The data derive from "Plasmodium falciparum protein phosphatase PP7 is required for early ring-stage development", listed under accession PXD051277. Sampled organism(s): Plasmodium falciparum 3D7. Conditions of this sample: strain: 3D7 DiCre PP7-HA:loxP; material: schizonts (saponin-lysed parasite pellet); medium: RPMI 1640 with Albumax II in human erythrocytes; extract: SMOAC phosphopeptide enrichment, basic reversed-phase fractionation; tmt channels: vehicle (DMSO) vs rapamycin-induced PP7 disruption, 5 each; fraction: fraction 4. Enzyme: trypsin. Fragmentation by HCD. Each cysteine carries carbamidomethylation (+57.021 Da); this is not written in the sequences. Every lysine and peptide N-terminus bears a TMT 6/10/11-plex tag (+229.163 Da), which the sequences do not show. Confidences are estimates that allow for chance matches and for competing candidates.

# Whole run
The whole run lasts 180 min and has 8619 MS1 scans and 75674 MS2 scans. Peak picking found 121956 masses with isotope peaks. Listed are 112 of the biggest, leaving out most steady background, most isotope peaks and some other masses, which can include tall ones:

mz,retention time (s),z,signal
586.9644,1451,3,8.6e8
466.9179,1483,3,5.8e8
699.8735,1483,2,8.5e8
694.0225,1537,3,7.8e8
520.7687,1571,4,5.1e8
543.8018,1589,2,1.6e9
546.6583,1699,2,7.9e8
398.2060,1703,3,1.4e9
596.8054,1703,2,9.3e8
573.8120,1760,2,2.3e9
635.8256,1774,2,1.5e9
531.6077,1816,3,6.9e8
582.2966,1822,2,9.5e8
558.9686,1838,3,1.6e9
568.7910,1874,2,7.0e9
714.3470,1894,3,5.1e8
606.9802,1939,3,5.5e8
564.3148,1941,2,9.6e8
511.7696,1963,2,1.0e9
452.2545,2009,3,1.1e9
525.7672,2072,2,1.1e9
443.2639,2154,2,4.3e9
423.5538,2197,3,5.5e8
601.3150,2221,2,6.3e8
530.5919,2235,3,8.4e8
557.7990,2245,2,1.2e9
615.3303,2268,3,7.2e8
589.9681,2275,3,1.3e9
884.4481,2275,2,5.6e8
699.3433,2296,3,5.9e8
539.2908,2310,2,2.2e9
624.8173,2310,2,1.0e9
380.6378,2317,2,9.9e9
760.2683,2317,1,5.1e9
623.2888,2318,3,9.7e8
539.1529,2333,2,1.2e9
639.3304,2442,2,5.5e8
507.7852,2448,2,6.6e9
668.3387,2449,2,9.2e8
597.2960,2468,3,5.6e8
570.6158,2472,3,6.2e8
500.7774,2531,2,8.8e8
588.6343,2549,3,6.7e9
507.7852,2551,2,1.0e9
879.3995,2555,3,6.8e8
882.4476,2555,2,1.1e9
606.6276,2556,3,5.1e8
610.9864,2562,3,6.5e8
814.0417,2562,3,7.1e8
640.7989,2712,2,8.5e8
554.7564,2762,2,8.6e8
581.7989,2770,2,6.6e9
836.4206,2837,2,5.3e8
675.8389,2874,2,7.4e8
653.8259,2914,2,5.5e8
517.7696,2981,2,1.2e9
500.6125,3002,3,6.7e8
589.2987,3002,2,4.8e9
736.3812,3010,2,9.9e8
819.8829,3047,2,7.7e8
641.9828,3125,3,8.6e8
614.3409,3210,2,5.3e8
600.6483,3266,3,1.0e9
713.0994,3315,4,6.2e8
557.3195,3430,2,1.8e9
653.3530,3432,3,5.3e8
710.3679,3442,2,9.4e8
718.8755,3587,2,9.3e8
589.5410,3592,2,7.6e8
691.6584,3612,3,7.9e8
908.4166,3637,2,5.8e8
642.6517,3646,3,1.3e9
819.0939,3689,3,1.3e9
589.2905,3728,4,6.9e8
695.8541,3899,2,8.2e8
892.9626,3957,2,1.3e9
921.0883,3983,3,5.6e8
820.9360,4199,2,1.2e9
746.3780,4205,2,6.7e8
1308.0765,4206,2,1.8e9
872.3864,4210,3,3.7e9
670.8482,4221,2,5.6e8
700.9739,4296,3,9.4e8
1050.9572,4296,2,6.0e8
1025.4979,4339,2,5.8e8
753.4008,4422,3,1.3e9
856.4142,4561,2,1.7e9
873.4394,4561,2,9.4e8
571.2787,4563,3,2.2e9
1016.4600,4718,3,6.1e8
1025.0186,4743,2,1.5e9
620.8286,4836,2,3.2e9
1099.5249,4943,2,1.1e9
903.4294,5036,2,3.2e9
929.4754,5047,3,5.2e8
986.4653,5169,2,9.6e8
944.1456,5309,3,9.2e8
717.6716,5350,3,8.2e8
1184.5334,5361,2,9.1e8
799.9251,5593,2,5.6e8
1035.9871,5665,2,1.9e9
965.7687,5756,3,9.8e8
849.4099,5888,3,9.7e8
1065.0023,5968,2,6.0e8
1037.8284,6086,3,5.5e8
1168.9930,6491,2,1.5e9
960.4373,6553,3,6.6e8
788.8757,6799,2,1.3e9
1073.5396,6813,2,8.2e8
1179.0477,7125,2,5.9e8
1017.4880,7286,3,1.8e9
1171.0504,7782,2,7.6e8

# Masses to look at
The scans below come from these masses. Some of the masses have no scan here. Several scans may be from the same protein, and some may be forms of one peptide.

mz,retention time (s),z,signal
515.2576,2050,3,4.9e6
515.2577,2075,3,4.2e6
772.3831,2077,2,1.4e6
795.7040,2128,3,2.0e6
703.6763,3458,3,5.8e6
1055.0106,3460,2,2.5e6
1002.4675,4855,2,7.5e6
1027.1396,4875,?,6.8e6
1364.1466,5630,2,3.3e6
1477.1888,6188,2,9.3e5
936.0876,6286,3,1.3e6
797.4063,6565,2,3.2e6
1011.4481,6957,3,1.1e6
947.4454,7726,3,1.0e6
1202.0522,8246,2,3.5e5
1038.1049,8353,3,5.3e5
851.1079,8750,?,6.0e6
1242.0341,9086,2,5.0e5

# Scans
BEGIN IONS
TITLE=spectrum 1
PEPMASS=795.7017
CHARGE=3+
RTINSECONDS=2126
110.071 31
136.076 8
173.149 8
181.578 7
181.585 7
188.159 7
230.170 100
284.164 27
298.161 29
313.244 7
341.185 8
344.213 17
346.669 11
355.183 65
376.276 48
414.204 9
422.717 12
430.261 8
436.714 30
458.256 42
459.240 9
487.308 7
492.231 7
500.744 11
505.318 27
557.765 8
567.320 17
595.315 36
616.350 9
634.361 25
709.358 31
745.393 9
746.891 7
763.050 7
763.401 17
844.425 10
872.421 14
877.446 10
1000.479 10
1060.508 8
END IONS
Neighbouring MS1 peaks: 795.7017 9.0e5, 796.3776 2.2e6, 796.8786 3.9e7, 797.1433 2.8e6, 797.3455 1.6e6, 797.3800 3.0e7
Matched peaks: 376.28 (y1) | 505.32 (y2) | 634.36 (y3) | 763.40 (y4) | 877.45 (y5) | 344.21 (b1) | 458.26 (b2) | 595.32 (b3) | 298.16 (b3 2+) | 709.36 (b4) | 355.18 (b4 2+) | 872.42 (b5) | 436.71 (b5 2+) | 1000.48 (b6) | 500.74 (b6 2+) | 557.77 (b7 2+) | 487.31 (y2-H2O) | 616.35 (y3-H2O) | 745.39 (y4-H2O) | 1060.51 (y7-H3PO4) | 346.67 (b4-NH3 2+) | 492.23 (b6-NH3 2+) | 430.26 (a2) | 567.32 (a3) | 844.43 (a5) | 110.07 (immonium H) | 136.08 (immonium Y) | 230.17 (whole tag)
ID: NNHNYQNLS(ph)NNEEEK
How sure: high, 99%
Source protein: Uncharacterized protein (PF3D7_1122500, Q8IIE1)

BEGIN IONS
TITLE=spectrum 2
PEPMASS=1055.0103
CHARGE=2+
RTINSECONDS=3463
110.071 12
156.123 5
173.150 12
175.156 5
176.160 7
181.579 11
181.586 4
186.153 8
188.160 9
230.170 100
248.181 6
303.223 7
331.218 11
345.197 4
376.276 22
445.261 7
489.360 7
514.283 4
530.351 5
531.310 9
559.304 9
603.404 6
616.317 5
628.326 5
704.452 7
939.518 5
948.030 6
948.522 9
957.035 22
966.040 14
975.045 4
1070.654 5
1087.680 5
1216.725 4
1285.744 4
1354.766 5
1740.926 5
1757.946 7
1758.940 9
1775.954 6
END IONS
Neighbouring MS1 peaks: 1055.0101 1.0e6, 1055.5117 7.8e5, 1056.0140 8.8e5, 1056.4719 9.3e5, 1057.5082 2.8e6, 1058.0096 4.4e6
Matched peaks: 376.28 (y1) | 489.36 (y2) | 603.40 (y3) | 704.45 (y4) | 1087.68 (y7) | 1216.73 (y8) | 331.22 (b1) | 445.26 (b2) | 559.30 (b3) | 1070.65 (y7-NH3) | 1285.74 (y9-H3PO4) | 628.33 (b4-H3PO4) | 303.22 (a1) | 531.31 (a3) | 230.17 (whole tag)
ID: TNNS(ph)S(ph)ENLRTNLK
How sure: high, 99%
Source protein: Uncharacterized protein (PF3D7_1122500, Q8IIE1)

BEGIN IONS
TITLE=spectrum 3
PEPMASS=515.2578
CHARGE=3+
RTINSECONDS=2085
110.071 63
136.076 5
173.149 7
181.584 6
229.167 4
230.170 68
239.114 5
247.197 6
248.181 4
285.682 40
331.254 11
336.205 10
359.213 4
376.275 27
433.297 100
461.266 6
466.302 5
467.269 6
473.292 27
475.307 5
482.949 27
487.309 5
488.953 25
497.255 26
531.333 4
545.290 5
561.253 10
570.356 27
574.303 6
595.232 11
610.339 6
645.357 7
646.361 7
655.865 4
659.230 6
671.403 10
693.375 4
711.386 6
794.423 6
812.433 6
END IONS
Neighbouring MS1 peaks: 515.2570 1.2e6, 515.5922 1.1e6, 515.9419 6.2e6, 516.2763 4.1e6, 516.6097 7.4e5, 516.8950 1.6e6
Matched peaks: 376.28 (y1) | 433.30 (y2) | 570.36 (y3) | 285.68 (y3 2+) | 671.40 (y4) | 336.21 (y4 2+) | 659.23 (b3) | 561.25 (b3-H3PO4) | 595.23 (b3-CH4SO) | 239.11 (TH internal) | 110.07 (immonium H) | 230.17 (whole tag)
ID: M(ox)S(ph)DLTTHGK
How sure: high, 98%
Source protein: Uncharacterized protein (PF3D7_0522100, Q8I3P2)

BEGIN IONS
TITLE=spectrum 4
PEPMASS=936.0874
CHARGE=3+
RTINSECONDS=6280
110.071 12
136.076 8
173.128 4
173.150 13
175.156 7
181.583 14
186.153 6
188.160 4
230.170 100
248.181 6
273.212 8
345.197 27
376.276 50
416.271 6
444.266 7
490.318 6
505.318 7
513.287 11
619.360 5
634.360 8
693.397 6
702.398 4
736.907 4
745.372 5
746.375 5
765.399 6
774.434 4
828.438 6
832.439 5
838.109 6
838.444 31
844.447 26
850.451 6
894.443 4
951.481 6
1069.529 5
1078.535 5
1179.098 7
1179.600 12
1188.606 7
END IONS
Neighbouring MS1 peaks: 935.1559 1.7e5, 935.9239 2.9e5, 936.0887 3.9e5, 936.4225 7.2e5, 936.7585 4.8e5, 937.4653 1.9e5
Matched peaks: 376.28 (y1) | 693.40 (y4) | 951.48 (y6) | 345.20 (b1) | 444.27 (b2) | 513.29 (b3-H3PO4) | 416.27 (a2) | 136.08 (immonium Y) | 230.17 (whole tag)
ID: DVS(ph)Y(ph)S(ph)INSYKEETTDK
How sure: very low, 20%
Other candidates: DVS(ph)Y(ph)SINS(ph)YKEETTDK, very low, 20%; DVS(ph)YS(ph)INS(ph)YKEETTDK, very low, 15%; DVS(ph)Y(ph)SINSY(ph)KEETTDK, very low, 5%
The peaks do not settle the modification site.
Source protein: Uncharacterized protein (PF3D7_1122500, Q8IIE1), if the peptide is right

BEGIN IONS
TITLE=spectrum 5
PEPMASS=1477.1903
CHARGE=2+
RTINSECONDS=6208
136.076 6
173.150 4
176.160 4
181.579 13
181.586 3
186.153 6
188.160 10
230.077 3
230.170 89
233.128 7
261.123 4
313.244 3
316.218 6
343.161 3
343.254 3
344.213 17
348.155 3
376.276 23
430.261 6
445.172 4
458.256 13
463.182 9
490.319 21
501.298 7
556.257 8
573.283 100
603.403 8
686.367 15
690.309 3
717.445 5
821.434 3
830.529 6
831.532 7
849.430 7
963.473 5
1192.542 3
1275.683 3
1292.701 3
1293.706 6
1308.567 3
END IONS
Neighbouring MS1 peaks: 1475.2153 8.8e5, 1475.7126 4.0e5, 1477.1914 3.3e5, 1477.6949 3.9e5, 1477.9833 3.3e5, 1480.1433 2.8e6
Matched peaks: 376.28 (y1) | 490.32 (y2) | 603.40 (y3) | 717.45 (y4) | 830.53 (y5) | 1292.70 (y9) | 344.21 (b1) | 458.26 (b2) | 573.28 (b3) | 686.37 (b4) | 849.43 (b5) | 963.47 (b6) | 1192.54 (b8) | 1275.68 (y9-NH3) | 556.26 (b3-NH3) | 316.22 (a1) | 430.26 (a2) | 821.43 (a5) | 230.08 (ND internal) | 233.13 (PY-CO internal) | 261.12 (PY internal) | 343.16 (NDI internal) | 348.16 (PYS internal) | 463.18 (PYSD internal) | 690.31 (PYSDLN internal) | 136.08 (immonium Y) | 230.17 (whole tag) | 831.53 (y5 iso1) | 1293.71 (y9 iso1)
ID: NNDIYNNDDS(ph)SVPYSDLNINK at M+1
How sure: low, 50%
Other candidates: NNDIYNNDDSS(ph)VPYSDLNINK at M+1, low, 45%
The peaks do not settle the modification site.
Source protein: Uncharacterized protein (PF3D7_0522100, Q8I3P2)

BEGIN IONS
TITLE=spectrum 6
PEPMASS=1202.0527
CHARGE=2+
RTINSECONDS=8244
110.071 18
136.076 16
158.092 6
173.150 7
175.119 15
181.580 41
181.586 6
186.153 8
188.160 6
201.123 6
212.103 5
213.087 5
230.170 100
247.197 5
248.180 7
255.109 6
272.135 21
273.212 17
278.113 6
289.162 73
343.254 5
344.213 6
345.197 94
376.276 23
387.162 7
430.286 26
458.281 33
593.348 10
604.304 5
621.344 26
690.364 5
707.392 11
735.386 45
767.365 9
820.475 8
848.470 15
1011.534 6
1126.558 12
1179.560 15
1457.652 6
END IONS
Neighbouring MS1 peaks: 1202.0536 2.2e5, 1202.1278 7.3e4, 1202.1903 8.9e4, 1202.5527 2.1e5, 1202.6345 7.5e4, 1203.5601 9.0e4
Matched peaks: 175.12 (y1) | 289.16 (y2) | 604.30 (y5) | 767.37 (y6) | 345.20 (b1) | 458.28 (b2) | 621.34 (b3) | 735.39 (b4) | 848.47 (b5) | 1011.53 (b6) | 1126.56 (b7) | 158.09 (y1-NH3) | 272.14 (y2-NH3) | 387.16 (y3-NH3) | 1179.56 (y10-H3PO4) | 1457.65 (y12-H3PO4) | 430.29 (a2) | 593.35 (a3) | 707.39 (a4) | 820.48 (a5) | 201.12 (LS internal) | 278.11 (YN internal) | 136.08 (immonium Y) | 230.17 (whole tag)
ID: DIYNIYDT(ph)LSEYSIDNR
How sure: low, 50%
Other candidates: DIYNIYDTLS(ph)EYSIDNR, low, 50%
The peaks do not settle the modification site.
Source protein: Uncharacterized protein (PF3D7_1122500, Q8IIE1)

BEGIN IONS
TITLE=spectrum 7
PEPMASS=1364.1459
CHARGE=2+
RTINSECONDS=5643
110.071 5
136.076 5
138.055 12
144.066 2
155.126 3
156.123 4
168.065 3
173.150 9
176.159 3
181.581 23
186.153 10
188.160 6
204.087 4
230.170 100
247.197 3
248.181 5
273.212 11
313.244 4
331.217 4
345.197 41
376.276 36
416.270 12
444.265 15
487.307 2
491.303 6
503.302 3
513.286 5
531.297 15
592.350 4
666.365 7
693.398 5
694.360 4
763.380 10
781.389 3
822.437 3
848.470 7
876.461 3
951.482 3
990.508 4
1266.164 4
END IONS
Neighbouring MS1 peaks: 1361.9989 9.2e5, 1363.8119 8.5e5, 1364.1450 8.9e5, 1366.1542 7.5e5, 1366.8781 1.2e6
Matched peaks: 376.28 (y1) | 491.30 (y2) | 592.35 (y3) | 693.40 (y4) | 822.44 (y5) | 951.48 (y6) | 345.20 (b1) | 444.27 (b2) | 531.30 (b3) | 694.36 (b4) | 513.29 (b3-H2O) | 763.38 (b5-H3PO4) | 876.46 (b6-H3PO4) | 990.51 (b7-H3PO4) | 416.27 (a2) | 503.30 (a3) | 666.37 (a4) | 487.31 (KE internal) | 136.08 (immonium Y) | 230.17 (whole tag)
ID: DVSYS(ph)INS(ph)YKEETTDK at M+1
How sure: low, 50%
Other candidates: DVSYS(ph)INSY(ph)KEETTDK at M+1, very low, 30%; DVSYSINS(ph)Y(ph)KEETTDK at M+1, very low, 15%
The peaks do not settle the modification site.
Source protein: Uncharacterized protein (PF3D7_1122500, Q8IIE1)

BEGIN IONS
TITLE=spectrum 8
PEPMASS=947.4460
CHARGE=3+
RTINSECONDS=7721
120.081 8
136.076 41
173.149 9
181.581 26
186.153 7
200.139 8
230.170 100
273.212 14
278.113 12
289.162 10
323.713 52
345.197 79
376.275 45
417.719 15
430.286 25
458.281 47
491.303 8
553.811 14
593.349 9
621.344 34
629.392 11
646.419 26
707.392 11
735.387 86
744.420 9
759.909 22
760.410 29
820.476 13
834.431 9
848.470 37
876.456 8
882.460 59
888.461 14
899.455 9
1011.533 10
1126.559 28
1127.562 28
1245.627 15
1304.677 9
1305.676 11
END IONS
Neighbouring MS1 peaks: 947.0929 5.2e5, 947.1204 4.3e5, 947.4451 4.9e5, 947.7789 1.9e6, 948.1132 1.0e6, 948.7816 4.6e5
Matched peaks: 376.28 (y1) | 646.42 (y3) | 323.71 (y3 2+) | 345.20 (b1) | 458.28 (b2) | 621.34 (b3) | 735.39 (b4) | 848.47 (b5) | 1011.53 (b6) | 1126.56 (b7) | 629.39 (y3-NH3) | 744.42 (y4-NH3) | 553.81 (y7-H3PO4 2+) | 430.29 (a2) | 593.35 (a3) | 707.39 (a4) | 820.48 (a5) | 278.11 (YN internal) | 136.08 (immonium Y) | 230.17 (whole tag) | 1127.56 (b7 iso1)
ID: DIYNIYDTLS(ph)EYS(ph)IDNRK
How sure: low, 50%
Other candidates: DIYNIYDT(ph)LSEYS(ph)IDNRK, very low, 35%
The peaks do not settle the modification site.
Source protein: Uncharacterized protein (PF3D7_1122500, Q8IIE1)

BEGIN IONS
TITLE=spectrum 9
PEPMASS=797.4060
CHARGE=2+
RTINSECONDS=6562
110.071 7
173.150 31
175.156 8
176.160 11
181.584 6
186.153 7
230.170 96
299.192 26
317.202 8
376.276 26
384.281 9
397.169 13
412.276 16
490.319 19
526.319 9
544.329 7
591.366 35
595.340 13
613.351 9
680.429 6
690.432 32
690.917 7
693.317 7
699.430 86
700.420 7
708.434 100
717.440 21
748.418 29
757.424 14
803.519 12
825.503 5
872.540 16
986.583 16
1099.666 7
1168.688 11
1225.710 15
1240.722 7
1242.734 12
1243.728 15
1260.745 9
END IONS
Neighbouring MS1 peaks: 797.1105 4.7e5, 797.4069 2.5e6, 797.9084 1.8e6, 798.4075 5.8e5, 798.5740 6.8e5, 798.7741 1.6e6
Matched peaks: 376.28 (y1) | 490.32 (y2) | 591.37 (y3) | 690.43 (y4) | 803.52 (y5) | 397.17 (b1) | 872.54 (y6-H3PO4) | 986.58 (y7-H3PO4) | 1099.67 (y8-H3PO4) | 412.28 (b2-H3PO4) | 526.32 (b3-H3PO4) | 693.32 (b4-H3PO4) | 748.42 (prec-H3PO4 2+) | 230.17 (whole tag)
ID: S(ph)INS(ph)IVTNK
How sure: high, 99%
Source protein: Uncharacterized protein (PF3D7_1122500, Q8IIE1)

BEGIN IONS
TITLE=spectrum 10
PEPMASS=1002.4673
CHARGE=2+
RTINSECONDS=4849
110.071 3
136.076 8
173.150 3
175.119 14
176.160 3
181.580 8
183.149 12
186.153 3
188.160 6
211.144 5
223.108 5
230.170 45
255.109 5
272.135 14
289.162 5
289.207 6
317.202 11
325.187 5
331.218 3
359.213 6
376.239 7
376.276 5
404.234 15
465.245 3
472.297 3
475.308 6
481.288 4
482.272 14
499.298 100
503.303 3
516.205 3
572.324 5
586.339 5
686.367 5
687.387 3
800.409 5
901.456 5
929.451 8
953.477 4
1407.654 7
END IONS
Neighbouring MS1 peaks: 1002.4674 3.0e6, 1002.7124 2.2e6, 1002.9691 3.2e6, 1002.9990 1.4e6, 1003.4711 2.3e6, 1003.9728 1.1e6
Matched peaks: 175.12 (y1) | 289.16 (y2) | 499.30 (y4) | 317.20 (b1) | 404.23 (b2) | 503.30 (b3) | 272.14 (y2-NH3) | 481.29 (y4-H2O) | 482.27 (y4-NH3) | 572.32 (b4-H3PO4) | 686.37 (b5-H3PO4) | 800.41 (b6-H3PO4) | 929.45 (b7-H3PO4) | 1407.65 (b11-H3PO4) | 289.21 (a1) | 376.24 (a2) | 475.31 (a3) | 953.48 (prec-H3PO4 2+) | 183.15 (PI-CO internal) | 211.14 (PI internal) | 325.19 (PIN internal) | 136.08 (immonium Y) | 230.17 (whole tag)
ID: SSVS(ph)NNELSYDPINR
How sure: high, 99%
Source protein: Uncharacterized protein (PF3D7_0522100, Q8I3P2)

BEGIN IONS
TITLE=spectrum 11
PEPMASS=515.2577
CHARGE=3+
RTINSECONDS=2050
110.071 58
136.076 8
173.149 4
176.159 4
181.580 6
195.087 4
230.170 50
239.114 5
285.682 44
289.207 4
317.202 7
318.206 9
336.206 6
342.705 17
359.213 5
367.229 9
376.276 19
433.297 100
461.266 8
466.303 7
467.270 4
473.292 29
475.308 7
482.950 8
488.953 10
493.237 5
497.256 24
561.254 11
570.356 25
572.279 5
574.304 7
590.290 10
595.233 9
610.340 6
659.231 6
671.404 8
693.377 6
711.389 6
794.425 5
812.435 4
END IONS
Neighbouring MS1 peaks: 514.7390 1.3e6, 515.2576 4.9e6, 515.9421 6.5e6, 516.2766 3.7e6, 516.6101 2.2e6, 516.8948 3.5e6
Same precursor as scan 3. Shared peaks include scan 3's b3, y1, y2, y3, y3 2+, y4 and y4 2+.
Matched peaks: 376.28 (y1) | 433.30 (y2) | 570.36 (y3) | 285.68 (y3 2+) | 671.40 (y4) | 336.21 (y4 2+) | 659.23 (b3) | 561.25 (b3-H3PO4) | 595.23 (b3-CH4SO) | 195.09 (HG internal) | 239.11 (TH internal) | 110.07 (immonium H) | 230.17 (whole tag)
ID: M(ox)S(ph)DLTTHGK
How sure: high, 98%
Source protein: Uncharacterized protein (PF3D7_0522100, Q8I3P2)

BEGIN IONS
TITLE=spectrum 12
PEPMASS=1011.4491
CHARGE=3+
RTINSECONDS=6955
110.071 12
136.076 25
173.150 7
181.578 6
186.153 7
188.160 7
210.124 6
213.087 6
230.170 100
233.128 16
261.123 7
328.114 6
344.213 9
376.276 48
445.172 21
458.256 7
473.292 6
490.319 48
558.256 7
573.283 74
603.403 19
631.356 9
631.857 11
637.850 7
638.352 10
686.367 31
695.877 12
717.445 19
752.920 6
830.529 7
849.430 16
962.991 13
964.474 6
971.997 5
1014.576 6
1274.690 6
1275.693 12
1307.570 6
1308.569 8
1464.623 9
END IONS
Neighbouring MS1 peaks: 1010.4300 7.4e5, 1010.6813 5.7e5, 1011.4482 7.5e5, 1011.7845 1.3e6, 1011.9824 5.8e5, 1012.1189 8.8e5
Matched peaks: 376.28 (y1) | 490.32 (y2) | 603.40 (y3) | 717.45 (y4) | 830.53 (y5) | 344.21 (b1) | 458.26 (b2) | 573.28 (b3) | 686.37 (b4) | 849.43 (b5) | 1307.57 (b9) | 473.29 (y2-NH3) | 1014.58 (y7-H3PO4) | 1274.69 (y9-H3PO4) | 637.85 (y9-H3PO4 2+) | 233.13 (PY-CO internal) | 261.12 (PY internal) | 136.08 (immonium Y) | 230.17 (whole tag) | 1308.57 (b9 iso1)
ID: NNDIYNNDDS(ph)SVPYS(ph)DLNINK
How sure: low, 50%
Other candidates: NNDIYNNDDSS(ph)VPYS(ph)DLNINK, low, 50%
The peaks do not settle the modification site.
Source protein: Uncharacterized protein (PF3D7_0522100, Q8I3P2)

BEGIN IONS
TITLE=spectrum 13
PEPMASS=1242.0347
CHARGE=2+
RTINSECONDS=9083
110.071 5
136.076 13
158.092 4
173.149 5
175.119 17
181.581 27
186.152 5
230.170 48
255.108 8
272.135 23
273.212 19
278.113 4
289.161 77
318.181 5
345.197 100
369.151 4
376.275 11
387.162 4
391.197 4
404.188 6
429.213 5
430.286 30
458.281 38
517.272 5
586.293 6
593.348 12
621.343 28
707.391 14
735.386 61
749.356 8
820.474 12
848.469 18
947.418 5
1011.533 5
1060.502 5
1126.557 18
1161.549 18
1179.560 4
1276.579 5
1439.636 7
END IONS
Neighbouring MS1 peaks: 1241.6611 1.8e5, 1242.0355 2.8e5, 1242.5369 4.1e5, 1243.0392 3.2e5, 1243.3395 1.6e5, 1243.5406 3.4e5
Matched peaks: 175.12 (y1) | 289.16 (y2) | 404.19 (y3) | 517.27 (y4) | 345.20 (b1) | 458.28 (b2) | 621.34 (b3) | 735.39 (b4) | 848.47 (b5) | 1011.53 (b6) | 1126.56 (b7) | 158.09 (y1-NH3) | 272.14 (y2-NH3) | 387.16 (y3-NH3) | 586.29 (y5-H3PO4) | 749.36 (y6-H3PO4) | 430.29 (a2) | 593.35 (a3) | 707.39 (a4) | 820.47 (a5) | 278.11 (YN internal) | 391.20 (IYN internal) | 136.08 (immonium Y) | 230.17 (whole tag)
ID: DIYNIYDT(ph)LSEYS(ph)IDNR
How sure: low, 55%
Other candidates: DIYNIYDTLS(ph)EYS(ph)IDNR, low, 40%
The peaks do not settle the modification site.
Source protein: Uncharacterized protein (PF3D7_1122500, Q8IIE1)

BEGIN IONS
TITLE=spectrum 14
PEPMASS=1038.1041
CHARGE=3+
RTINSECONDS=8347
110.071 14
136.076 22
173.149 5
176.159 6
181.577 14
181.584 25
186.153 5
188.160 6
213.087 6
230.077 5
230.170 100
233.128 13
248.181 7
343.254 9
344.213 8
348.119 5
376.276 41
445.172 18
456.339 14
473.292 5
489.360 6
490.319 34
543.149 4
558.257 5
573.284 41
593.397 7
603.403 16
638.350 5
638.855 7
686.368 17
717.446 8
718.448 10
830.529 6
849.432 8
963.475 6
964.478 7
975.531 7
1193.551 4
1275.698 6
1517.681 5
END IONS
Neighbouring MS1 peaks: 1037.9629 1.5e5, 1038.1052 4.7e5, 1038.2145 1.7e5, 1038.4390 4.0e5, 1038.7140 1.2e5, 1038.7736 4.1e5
Matched peaks: 376.28 (y1) | 490.32 (y2) | 603.40 (y3) | 717.45 (y4) | 830.53 (y5) | 344.21 (b1) | 573.28 (b3) | 686.37 (b4) | 849.43 (b5) | 963.48 (b6) | 473.29 (y2-NH3) | 136.08 (immonium Y) | 230.17 (whole tag) | 964.48 (b6 iso1)
ID: NNDIYNNDDS(ph)SVPY(ph)S(ph)DLNINK
How sure: very low, 25%
Other candidates: NNDIYNNDDS(ph)S(ph)VPYS(ph)DLNINK, very low, 25%; NNDIYNNDDSS(ph)VPY(ph)S(ph)DLNINK, very low, 20%; NNDIYNNDDS(ph)S(ph)VPY(ph)SDLNINK, very low, 20%
The peaks do not settle the modification site.
Source protein: Uncharacterized protein (PF3D7_0522100, Q8I3P2)

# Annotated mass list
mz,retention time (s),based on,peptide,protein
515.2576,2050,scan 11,M(ox)S(ph)DLTTHGK,Uncharacterized protein (Q8I3P2)
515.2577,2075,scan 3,M(ox)S(ph)DLTTHGK,Uncharacterized protein (Q8I3P2)
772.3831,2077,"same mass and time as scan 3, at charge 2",M(ox)S(ph)DLTTHGK,Uncharacterized protein (Q8I3P2)
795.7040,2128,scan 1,NNHNYQNLS(ph)NNEEEK,Uncharacterized protein (Q8IIE1)
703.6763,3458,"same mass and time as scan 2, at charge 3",TNNS(ph)S(ph)ENLRTNLK,Uncharacterized protein (Q8IIE1)
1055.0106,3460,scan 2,TNNS(ph)S(ph)ENLRTNLK,Uncharacterized protein (Q8IIE1)
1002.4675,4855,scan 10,SSVS(ph)NNELSYDPINR,Uncharacterized protein (Q8I3P2)
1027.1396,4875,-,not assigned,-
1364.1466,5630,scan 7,DVSYS(ph)INS(ph)YKEETTDK at M+1 (site uncertain),Uncharacterized protein (Q8IIE1)
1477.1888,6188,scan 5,NNDIYNNDDS(ph)SVPYSDLNINK at M+1 (site uncertain),Uncharacterized protein (Q8I3P2)
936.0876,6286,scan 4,DVS(ph)Y(ph)S(ph)INSYKEETTDK (only a guess),"Uncharacterized protein (Q8IIE1), if the peptide is right"
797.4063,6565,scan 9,S(ph)INS(ph)IVTNK,Uncharacterized protein (Q8IIE1)
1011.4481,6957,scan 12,NNDIYNNDDS(ph)SVPYS(ph)DLNINK (site uncertain),Uncharacterized protein (Q8I3P2)
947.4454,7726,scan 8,DIYNIYDTLS(ph)EYS(ph)IDNRK (site uncertain),Uncharacterized protein (Q8IIE1)
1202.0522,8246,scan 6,DIYNIYDT(ph)LSEYSIDNR (site uncertain),Uncharacterized protein (Q8IIE1)
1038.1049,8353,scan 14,NNDIYNNDDS(ph)SVPY(ph)S(ph)DLNINK (site uncertain),Uncharacterized protein (Q8I3P2)
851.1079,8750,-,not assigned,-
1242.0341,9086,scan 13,DIYNIYDT(ph)LSEYS(ph)IDNR (site uncertain),Uncharacterized protein (Q8IIE1)

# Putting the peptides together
- Scans 1, 2, 6, 7, 8, 9 and 13: 6 peptides of Uncharacterized protein (PF3D7_1122500, Q8IIE1). These scans cover residues 1383-1398, 1479-1493, 1566-1583, 1585-1593 and 1634-1646 of its 1956 residues. Scan 4 may belong here too.
- Scans 3, 5, 10, 11, 12 and 14: 3 peptides of Uncharacterized protein (PF3D7_0522100, Q8I3P2). These scans cover residues 7-21, 35-43 and 55-75 of its 763 residues.